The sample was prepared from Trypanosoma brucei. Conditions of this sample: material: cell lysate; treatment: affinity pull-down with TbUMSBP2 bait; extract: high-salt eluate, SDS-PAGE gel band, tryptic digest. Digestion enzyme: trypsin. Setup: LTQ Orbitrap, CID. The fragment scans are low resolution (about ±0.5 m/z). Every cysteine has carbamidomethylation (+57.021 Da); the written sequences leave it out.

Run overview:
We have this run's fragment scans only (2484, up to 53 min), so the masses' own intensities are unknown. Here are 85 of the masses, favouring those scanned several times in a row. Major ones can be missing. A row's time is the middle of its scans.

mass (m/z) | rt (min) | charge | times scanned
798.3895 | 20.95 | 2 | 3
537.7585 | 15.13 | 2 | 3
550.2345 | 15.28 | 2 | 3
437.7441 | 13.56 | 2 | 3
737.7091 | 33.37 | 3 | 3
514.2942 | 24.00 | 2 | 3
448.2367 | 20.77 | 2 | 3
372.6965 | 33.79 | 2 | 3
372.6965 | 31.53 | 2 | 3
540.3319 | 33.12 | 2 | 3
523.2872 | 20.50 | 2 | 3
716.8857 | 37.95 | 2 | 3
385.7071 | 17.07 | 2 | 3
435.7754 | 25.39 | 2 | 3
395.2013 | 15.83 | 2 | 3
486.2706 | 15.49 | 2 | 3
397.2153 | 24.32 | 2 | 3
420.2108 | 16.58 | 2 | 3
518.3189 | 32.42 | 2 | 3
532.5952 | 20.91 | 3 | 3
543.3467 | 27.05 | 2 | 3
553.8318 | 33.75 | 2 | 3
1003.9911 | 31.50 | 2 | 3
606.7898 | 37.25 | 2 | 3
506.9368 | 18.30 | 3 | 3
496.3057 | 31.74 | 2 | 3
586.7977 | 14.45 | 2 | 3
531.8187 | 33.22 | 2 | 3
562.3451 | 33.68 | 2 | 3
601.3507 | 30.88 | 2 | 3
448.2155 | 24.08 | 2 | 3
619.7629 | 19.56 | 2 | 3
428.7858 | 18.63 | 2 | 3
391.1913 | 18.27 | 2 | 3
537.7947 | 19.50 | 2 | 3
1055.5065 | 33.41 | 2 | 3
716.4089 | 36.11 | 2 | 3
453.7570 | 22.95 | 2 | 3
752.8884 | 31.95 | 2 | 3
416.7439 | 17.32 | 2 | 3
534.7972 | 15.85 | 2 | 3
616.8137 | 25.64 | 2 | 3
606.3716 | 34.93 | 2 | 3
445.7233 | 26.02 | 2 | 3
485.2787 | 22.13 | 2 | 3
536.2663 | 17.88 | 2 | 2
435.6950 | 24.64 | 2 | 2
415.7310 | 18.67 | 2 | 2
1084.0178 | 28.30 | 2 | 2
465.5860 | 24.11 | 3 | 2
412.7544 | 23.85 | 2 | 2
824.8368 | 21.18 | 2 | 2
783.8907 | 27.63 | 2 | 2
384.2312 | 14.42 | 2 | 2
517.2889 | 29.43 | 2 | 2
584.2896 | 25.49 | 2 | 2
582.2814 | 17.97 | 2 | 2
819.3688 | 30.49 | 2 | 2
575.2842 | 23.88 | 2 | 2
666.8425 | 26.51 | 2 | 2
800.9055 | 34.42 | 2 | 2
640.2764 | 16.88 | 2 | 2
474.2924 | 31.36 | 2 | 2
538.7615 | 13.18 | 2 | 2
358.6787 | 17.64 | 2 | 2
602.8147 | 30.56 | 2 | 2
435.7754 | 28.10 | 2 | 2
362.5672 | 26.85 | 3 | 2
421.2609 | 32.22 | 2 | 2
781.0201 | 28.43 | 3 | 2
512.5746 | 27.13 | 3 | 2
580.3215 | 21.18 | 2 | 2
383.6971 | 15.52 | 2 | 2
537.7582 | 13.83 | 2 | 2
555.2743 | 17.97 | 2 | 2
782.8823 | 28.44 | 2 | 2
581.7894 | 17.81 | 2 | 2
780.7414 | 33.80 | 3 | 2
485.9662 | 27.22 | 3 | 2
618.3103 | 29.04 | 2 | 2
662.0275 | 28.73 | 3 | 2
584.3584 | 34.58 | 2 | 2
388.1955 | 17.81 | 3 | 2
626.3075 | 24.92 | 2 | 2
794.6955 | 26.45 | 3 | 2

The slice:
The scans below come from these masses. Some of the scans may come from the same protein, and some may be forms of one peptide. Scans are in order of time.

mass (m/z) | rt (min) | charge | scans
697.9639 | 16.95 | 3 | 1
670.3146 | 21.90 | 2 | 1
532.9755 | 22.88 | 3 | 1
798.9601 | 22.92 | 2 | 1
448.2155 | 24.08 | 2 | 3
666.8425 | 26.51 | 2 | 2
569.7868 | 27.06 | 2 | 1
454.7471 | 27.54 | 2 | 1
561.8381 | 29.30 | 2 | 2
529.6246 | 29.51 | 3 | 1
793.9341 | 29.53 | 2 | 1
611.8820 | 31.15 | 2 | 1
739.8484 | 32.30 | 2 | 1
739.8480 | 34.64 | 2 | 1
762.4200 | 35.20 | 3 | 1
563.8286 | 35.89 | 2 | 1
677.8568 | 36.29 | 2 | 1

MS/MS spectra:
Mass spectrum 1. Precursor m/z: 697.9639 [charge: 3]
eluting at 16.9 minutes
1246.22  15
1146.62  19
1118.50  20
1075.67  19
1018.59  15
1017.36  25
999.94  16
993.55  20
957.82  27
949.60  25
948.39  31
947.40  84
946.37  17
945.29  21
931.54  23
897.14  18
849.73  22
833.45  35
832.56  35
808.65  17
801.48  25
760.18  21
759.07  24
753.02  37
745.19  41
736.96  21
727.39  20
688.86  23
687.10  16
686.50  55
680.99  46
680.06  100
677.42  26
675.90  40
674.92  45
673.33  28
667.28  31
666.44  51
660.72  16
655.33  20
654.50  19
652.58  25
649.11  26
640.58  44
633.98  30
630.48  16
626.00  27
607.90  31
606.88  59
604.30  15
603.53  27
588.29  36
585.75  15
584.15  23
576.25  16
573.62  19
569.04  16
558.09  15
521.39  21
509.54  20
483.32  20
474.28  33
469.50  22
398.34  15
Suggested sequence: GKDSAEGNEEQNDDEDIAR (fairly confident, 90%)
From: non-specific serine/threonine protein kinase (Tb06.30P15.520, Q586G9)
Interpreted peaks: 474.28 = y4, 509.54 = b10++, 588.29 = b6, 630.48 = b12++, 745.19 = b14++, 753.02 = y13++, 947.40 = y8, 948.39 = y8 isotope, 1017.36 = b10

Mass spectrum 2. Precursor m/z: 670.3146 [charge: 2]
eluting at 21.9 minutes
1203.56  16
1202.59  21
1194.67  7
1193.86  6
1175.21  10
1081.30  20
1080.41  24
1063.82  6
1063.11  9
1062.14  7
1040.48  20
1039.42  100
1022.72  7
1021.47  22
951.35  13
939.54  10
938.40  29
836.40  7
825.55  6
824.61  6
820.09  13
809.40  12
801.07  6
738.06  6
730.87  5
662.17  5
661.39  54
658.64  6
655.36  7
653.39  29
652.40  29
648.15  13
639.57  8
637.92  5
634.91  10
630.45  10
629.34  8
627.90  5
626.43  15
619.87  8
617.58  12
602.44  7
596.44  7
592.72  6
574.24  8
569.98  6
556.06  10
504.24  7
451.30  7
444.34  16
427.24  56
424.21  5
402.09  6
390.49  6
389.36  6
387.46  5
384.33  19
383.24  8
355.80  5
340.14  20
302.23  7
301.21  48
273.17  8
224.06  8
Suggested sequence: HYTEAAYDEIK (confident, 99%)
From: non-specific serine/threonine protein kinase (Tb06.30P15.520, Q586G9)
Interpreted peaks: 273.17 = a2, 301.21 = b2, 389.36 = y3, 402.09 = b3, 504.24 = y4, 574.24 = a5, 655.36 = b6-H2O, 661.39 = precursor-H2O++, 809.40 = y7, 836.40 = b7, 938.40 = y8, 939.54 = y8 isotope, 951.35 = b8, 1021.47 = y9-H2O, 1039.42 = y9, 1040.48 = y9 isotope, 1080.41 = b9, 1081.30 = b9 isotope, 1202.59 = y10, 1203.56 = y10 isotope

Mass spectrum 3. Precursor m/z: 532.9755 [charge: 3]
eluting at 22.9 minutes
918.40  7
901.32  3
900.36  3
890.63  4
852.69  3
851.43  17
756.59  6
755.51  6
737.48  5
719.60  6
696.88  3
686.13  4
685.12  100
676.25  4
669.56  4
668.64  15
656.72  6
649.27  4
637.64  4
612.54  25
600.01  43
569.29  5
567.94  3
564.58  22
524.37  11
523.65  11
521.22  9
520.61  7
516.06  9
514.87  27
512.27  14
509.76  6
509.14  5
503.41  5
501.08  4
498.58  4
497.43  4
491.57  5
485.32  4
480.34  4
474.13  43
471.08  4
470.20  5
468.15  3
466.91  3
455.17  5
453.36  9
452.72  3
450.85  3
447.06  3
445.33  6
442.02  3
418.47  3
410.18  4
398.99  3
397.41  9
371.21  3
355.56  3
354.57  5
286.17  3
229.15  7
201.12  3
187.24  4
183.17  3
Suggested sequence: VEGLAVKPGTTVAQAR (confident, 99%)
From: non-specific serine/threonine protein kinase (Tb06.30P15.520, Q586G9)
Interpreted peaks: 201.12 = a2, 286.17 = b3, 445.33 = y4, 470.20 = b5, 514.87 = y10++, 564.58 = y11++, 569.29 = b6, 600.01 = y12++, 612.54 = b13++, 685.12 = y14++, 851.43 = b9, 900.36 = y9

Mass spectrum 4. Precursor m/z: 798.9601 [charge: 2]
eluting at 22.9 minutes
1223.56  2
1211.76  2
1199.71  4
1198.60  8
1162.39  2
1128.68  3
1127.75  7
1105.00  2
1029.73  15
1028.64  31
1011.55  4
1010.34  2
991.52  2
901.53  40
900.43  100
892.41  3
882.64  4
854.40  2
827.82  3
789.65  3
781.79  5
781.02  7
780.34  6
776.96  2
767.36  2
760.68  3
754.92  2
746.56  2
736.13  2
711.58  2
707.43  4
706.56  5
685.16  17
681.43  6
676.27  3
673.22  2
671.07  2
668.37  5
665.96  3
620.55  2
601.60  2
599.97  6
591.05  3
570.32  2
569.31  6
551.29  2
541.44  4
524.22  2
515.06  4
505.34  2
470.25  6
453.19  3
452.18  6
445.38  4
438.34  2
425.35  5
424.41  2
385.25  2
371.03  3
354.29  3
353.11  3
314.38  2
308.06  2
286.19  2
The same neutral mass as scan 3, in a different charge state and at about the same time. The peaks in common include scan 3's b5, b6, y4, y9, y12++ and y14++.
Suggested sequence: VEGLAVKPGTTVAQAR (confident, 99%)
From: non-specific serine/threonine protein kinase (Tb06.30P15.520, Q586G9)
Interpreted peaks: 445.38 = y4, 452.18 = b5-H2O, 470.25 = b5, 541.44 = a6, 551.29 = b6-H2O, 569.31 = b6, 570.32 = b6 isotope, 599.97 = y12++, 685.16 = y14++, 900.43 = y9, 901.53 = y9 isotope, 1011.55 = y10-NH3, 1028.64 = y10, 1029.73 = y10 isotope, 1127.75 = y11, 1128.68 = y11 isotope, 1198.60 = y12, 1199.71 = y12 isotope, 1223.56 = b13

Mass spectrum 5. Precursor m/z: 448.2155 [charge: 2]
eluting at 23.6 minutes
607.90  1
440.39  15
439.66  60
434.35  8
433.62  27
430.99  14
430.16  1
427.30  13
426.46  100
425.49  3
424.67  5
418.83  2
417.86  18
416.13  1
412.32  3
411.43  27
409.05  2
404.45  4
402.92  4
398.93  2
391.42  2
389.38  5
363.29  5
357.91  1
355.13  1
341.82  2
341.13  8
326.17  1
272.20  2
Suggested sequence: unidentified

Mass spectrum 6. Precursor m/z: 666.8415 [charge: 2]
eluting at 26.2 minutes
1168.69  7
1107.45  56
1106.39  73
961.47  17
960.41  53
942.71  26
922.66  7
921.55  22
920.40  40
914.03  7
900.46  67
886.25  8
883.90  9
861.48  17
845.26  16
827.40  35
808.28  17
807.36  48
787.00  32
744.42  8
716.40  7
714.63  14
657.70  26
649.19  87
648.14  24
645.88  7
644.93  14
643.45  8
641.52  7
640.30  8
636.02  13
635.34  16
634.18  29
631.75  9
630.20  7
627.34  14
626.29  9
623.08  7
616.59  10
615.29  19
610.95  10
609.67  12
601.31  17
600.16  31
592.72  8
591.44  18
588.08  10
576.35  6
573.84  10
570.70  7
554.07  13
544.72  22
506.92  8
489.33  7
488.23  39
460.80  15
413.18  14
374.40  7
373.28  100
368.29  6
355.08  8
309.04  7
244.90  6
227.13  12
Suggested sequence: LLGEIM[Oxidation]TADPEK (fairly confident, 90%)
From: non-specific serine/threonine protein kinase (Tb06.30P15.520, Q586G9)
Interpreted peaks: 227.13 = b2, 373.28 = y3, 374.40 = y3 isotope, 413.18 = b4, 460.80 = y8++, 488.23 = y4, 489.33 = y4 isotope, 657.70 = precursor-H2O++, 807.36 = y7, 808.28 = y7 isotope, 827.40 = b8-H2O, 920.40 = y8, 921.55 = y8 isotope, 960.41 = b9, 961.47 = b9 isotope, 1106.39 = y10, 1107.45 = y10 isotope

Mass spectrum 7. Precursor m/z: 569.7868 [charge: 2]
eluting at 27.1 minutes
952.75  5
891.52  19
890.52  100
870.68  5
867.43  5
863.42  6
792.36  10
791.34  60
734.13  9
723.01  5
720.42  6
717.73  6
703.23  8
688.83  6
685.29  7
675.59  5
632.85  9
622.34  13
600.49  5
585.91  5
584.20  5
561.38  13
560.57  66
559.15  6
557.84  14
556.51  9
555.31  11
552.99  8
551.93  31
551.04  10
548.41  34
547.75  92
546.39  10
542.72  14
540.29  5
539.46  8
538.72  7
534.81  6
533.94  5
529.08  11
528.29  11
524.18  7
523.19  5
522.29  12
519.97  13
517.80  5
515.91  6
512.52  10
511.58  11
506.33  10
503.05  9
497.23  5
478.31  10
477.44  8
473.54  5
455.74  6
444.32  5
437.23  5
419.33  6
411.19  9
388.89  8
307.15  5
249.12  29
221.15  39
Suggested sequence: TFVGDITEEK (confident, 98%)
From: Putative rRNA methyltransferase (30M24.305, Q586Q7)
Interpreted peaks: 221.15 = a2, 249.12 = b2, 506.33 = y4, 560.57 = precursor-H2O++, 734.13 = y6 or b7, 791.34 = y7, 792.36 = y7 isotope, 863.42 = b8, 890.52 = y8, 891.52 = y8 isotope

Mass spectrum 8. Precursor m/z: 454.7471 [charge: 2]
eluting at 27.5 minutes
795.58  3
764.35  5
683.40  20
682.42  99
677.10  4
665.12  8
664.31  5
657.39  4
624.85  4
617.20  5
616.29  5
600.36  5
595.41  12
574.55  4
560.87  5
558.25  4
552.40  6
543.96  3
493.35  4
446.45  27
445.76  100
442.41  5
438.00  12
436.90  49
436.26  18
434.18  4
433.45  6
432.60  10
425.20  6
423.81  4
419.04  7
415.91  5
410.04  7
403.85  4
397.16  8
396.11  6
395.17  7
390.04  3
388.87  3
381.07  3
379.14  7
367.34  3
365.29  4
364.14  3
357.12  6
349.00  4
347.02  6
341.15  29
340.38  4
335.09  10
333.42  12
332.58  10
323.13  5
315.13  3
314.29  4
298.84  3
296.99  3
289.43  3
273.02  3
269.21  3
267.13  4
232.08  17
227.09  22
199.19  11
Suggested sequence: LLSFTDGR (fairly confident, 95%)
From: Glucosidase II subunit alpha (Tb10.05.0080, Q388N5)
Interpreted peaks: 199.19 = a2, 227.09 = b2, 232.08 = y2, 314.29 = b3, 332.58 = y6-H2O++, 347.02 = y3, 445.76 = precursor-H2O++, 595.41 = y5, 664.31 = y6-H2O, 682.42 = y6, 683.40 = y6 isotope

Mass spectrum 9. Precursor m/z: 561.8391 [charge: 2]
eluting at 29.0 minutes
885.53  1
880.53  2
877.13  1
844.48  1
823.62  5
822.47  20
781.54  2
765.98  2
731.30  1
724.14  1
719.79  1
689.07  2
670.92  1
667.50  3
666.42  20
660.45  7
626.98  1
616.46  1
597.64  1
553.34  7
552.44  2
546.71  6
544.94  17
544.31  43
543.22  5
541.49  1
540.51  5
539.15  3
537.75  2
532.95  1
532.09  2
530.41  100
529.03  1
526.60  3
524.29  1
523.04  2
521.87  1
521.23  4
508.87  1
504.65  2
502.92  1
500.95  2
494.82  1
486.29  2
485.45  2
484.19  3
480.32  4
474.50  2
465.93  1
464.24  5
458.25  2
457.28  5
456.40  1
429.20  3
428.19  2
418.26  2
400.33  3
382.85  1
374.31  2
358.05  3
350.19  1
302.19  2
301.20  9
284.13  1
Suggested sequence: YHGVPLPIVK (confident, 99%)
From: non-specific serine/threonine protein kinase (Tb06.30P15.520, Q586G9)
Interpreted peaks: 301.20 = b2, 358.05 = b3, 429.20 = a4, 457.28 = b4, 458.25 = b4 isotope, 552.44 = y5-NH3, 666.42 = y6, 822.47 = y8, 823.62 = y8 isotope

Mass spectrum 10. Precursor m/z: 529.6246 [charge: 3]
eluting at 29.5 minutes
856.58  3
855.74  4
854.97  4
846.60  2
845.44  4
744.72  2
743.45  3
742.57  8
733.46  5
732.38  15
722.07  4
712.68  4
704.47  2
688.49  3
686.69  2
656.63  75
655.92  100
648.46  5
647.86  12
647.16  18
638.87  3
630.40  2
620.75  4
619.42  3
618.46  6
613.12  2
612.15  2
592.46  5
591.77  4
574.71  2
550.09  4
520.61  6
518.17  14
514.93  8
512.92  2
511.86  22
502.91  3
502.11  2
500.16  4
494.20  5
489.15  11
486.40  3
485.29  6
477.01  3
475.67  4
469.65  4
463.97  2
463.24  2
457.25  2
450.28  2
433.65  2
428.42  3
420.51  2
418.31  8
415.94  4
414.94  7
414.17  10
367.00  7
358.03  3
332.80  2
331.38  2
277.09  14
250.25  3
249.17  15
Suggested sequence: YLAGHSLLNEASLAK (confident, 99%)
From: non-specific serine/threonine protein kinase (Tb06.30P15.520, Q586G9)
Interpreted peaks: 249.17 = a2, 277.09 = b2, 414.17 = y12+++ or y8-H2O++, 418.31 = y4, 489.15 = y5, 618.46 = y6, 647.16 = y13-H2O++ or y13-NH3++, 655.92 = y13++, 732.38 = y7, 733.46 = y7 isotope, 845.44 = y8, 846.60 = y8 isotope

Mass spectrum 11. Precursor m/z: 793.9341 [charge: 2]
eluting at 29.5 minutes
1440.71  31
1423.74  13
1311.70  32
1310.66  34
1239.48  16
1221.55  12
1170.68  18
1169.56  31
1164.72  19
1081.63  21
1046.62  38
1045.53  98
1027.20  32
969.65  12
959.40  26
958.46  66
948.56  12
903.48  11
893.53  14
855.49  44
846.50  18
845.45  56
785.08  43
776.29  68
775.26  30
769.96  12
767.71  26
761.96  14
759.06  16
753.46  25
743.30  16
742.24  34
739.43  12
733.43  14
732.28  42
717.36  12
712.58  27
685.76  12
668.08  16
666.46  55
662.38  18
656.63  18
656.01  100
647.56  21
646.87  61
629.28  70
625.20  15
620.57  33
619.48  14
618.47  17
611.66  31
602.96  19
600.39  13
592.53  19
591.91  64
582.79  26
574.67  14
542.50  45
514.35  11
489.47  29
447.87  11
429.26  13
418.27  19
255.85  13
Same neutral mass as scan 10, in a different charge state and at about the same time. Shared peaks include that scan's y4, y7, y8 and y13++.
Suggested sequence: YLAGHSLLNEASLAK (confident, 99%)
From: non-specific serine/threonine protein kinase (Tb06.30P15.520, Q586G9)
Interpreted peaks: 418.27 = y4, 514.35 = y10-H2O++ or a5, 582.79 = y11-H2O++, 591.91 = y11++, 600.39 = y6-H2O, 620.57 = y12++, 629.28 = b6, 656.01 = y13++, 712.58 = y14++, 732.28 = y7, 733.43 = y7 isotope, 742.24 = b7, 743.30 = b7 isotope, 785.08 = precursor-H2O++, 845.45 = y8, 846.50 = y8 isotope, 855.49 = b8, 958.46 = y9, 959.40 = y9 isotope, 1045.53 = y10, 1046.62 = y10 isotope, 1169.56 = b11, 1170.68 = b11 isotope, 1239.48 = b12-NH3 or y12, 1310.66 = y13, 1311.70 = y13 isotope, 1423.74 = y14, 1440.71 = b14

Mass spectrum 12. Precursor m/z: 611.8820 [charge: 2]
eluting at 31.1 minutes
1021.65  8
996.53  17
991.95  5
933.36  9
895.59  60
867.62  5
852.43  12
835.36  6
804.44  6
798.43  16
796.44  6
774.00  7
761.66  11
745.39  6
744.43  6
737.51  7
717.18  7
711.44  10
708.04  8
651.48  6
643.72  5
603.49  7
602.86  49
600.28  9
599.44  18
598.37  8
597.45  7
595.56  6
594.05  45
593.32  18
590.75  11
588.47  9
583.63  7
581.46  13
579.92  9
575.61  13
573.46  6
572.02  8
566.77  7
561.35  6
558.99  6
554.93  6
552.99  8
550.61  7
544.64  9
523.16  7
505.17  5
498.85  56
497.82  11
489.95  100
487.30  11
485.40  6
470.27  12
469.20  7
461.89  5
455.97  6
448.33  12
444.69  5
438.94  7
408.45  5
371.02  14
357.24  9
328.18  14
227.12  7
Suggested sequence: ILTPSGALVVPR (confident, 99%)
From: Putative rRNA methyltransferase (30M24.305, Q586Q7)
Interpreted peaks: 227.12 = b2, 328.18 = b3, 448.33 = y9++, 470.27 = y4, 489.95 = y10-H2O++, 498.85 = y10++, 602.86 = precursor-H2O++, 711.44 = y7, 798.43 = y8, 852.43 = b9, 895.59 = y9, 996.53 = y10

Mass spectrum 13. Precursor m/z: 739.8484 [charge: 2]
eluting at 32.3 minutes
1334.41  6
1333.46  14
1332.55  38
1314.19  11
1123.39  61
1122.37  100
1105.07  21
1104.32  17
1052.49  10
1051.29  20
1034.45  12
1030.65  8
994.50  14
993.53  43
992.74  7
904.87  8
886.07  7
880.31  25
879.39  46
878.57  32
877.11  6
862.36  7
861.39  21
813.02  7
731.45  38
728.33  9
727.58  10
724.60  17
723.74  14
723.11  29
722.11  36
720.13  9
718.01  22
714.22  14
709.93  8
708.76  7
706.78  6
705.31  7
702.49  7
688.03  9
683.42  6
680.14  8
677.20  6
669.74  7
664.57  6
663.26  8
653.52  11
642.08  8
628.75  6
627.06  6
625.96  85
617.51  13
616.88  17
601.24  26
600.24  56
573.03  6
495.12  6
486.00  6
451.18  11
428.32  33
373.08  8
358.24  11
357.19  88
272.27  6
Suggested sequence: REAEMSCQLQAR (fairly confident, 90%)
From: Basal body component (Tb08.11J15.740, Q57YK8)
Interpreted peaks: 357.19 = b3, 358.24 = b3 isotope, 486.00 = b4, 600.24 = b5-NH3, 601.24 = b5-NH3 isotope, 993.53 = y8, 994.50 = y8 isotope, 1104.32 = y9-H2O, 1122.37 = y9, 1123.39 = y9 isotope

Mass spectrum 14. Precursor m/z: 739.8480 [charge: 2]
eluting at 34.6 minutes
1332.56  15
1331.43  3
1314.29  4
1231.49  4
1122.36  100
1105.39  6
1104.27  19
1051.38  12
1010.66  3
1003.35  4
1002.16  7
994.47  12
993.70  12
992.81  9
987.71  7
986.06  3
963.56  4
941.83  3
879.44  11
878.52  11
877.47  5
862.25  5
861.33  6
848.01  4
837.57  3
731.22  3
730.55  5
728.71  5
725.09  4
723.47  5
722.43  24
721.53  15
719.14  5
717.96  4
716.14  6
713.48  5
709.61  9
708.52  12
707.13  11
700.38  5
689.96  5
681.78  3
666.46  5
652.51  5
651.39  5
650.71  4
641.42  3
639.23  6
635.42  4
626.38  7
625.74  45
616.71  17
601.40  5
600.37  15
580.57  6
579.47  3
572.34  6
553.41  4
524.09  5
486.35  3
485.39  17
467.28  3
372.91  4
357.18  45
The same precursor as scan 13, but 2 min later. The peaks in common include that scan's b3, y8 and y9.
Suggested sequence: REAEMSCQLQAR (fairly confident, 85%)
From: Basal body component (Tb08.11J15.740, Q57YK8)
Interpreted peaks: 357.18 = b3, 600.37 = b5-NH3, 601.40 = b5-NH3 isotope, 993.70 = y8, 1122.36 = y9

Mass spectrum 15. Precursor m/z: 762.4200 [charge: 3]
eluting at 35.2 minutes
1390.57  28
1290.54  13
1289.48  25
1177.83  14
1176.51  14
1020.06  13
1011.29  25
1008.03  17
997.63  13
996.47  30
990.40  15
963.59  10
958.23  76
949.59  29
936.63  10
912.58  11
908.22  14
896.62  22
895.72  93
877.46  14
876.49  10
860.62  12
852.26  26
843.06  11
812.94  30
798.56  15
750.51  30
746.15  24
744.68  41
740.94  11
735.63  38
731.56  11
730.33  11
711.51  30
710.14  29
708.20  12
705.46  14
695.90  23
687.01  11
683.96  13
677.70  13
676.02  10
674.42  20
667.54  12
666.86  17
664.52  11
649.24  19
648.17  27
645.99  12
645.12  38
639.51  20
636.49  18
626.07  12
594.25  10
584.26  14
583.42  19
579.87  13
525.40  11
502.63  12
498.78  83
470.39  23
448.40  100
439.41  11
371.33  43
Compared with scan 12, this peptide measures about 1062.49 Da heavier. Shared peaks include scan 12's y4, y7, y8, y9, y9++, y10 and y10++. Shifted by that mass: that scan's b3 to 1390.57 (b12 here).
Suggested sequence: VFSDVEEEKILTPSGALVVPR (confident, 99%)
From: Putative rRNA methyltransferase (30M24.305, Q586Q7)
Interpreted peaks: 371.33 = y3, 448.40 = y9++, 470.39 = y4, 498.78 = y10++, 583.42 = y5, 636.49 = y6-H2O or b11-H2O++, 645.12 = b11++, 676.02 = y13++, 687.01 = b12-H2O++, 695.90 = b12++, 711.51 = y7, 735.63 = b13-H2O++, 740.94 = y14++, 744.68 = b13++, 798.56 = y8, 843.06 = b16-H2O++, 852.26 = b16++, 895.72 = y9, 896.62 = y9 isotope, 958.23 = b18++, 996.47 = y10, 997.63 = y10 isotope, 1008.03 = b19++, 1020.06 = y19++, 1176.51 = b10, 1390.57 = b12

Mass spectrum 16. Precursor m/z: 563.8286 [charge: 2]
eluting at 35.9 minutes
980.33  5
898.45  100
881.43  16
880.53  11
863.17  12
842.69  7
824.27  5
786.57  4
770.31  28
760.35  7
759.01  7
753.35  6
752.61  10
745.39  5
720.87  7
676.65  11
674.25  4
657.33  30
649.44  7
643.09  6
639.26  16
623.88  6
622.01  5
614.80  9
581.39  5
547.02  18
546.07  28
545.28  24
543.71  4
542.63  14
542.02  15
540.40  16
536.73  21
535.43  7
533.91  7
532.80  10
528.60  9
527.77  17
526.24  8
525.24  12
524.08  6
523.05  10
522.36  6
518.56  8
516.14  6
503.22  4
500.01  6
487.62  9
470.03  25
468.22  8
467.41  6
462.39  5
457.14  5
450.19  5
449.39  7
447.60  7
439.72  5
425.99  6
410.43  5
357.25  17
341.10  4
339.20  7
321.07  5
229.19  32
Suggested sequence: unknown

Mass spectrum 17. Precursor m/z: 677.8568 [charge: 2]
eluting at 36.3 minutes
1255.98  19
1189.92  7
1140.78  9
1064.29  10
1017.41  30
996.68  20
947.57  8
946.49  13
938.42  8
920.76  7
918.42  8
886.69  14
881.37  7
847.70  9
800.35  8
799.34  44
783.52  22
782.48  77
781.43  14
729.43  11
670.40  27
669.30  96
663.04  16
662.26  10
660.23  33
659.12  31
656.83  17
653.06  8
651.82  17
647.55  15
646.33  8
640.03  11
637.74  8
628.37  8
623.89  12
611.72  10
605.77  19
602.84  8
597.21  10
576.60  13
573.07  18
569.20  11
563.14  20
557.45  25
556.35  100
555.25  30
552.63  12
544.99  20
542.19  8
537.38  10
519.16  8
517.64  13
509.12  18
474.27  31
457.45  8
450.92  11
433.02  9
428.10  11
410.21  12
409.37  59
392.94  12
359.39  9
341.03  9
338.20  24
Suggested sequence: VDGSDVILFAYR (confident, 99%)
From: Trans sialidase, putative (Tb05.29K2.440, Q57VW9)
Interpreted peaks: 338.20 = y2, 341.03 = b4-H2O, 359.39 = b4, 409.37 = y3, 410.21 = y3 isotope, 474.27 = b5, 542.19 = y9++, 555.25 = b6-H2O, 556.35 = y4, 557.45 = y4 isotope, 628.37 = y11++, 781.43 = b8-H2O, 782.48 = y6, 783.52 = y6 isotope, 799.34 = b8, 800.35 = b8 isotope, 881.37 = y7, 918.42 = a9, 946.49 = b9, 947.57 = b9 isotope, 996.68 = y8, 1017.41 = b10, 1140.78 = y10

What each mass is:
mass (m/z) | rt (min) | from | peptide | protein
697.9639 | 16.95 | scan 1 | GKDSAEGNEEQNDDEDIAR | Tb06.30P15.520
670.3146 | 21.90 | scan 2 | HYTEAAYDEIK | Tb06.30P15.520
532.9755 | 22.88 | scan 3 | VEGLAVKPGTTVAQAR | Tb06.30P15.520
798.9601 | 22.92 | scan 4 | VEGLAVKPGTTVAQAR | Tb06.30P15.520
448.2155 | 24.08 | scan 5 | unknown | -
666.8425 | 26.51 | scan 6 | LLGEIM[Oxidation]TADPEK | Tb06.30P15.520
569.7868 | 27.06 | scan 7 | TFVGDITEEK | 30M24.305
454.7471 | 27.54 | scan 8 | LLSFTDGR | Glucosidase II subunit alpha (Q388N5)
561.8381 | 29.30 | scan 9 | YHGVPLPIVK | Tb06.30P15.520
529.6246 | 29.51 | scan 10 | YLAGHSLLNEASLAK | Tb06.30P15.520
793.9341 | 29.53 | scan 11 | YLAGHSLLNEASLAK | Tb06.30P15.520
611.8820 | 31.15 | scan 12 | ILTPSGALVVPR | 30M24.305
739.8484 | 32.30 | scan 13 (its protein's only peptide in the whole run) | REAEMSCQLQAR | Tb08.11J15.740 (rests on one peptide)
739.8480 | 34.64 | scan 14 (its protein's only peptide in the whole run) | REAEMSCQLQAR | Tb08.11J15.740 (rests on one peptide)
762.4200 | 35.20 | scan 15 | VFSDVEEEKILTPSGALVVPR | 30M24.305
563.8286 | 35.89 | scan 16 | unknown | -
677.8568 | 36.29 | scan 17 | VDGSDVILFAYR | Tb05.29K2.440

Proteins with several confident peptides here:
- Scans 1, 2, 3, 4, 6, 9, 10 and 11: 6 peptides of non-specific serine/threonine protein kinase (Tb06.30P15.520, Q586G9). These scans cover residues 78-93, 203-225, 266-275, 356-374 and 642-656 of its 723 residues.
- Scans 7, 12 and 15: 3 peptides of Putative rRNA methyltransferase (30M24.305, Q586Q7). These scans cover residues 89-98 and 217-237 of its 905 residues.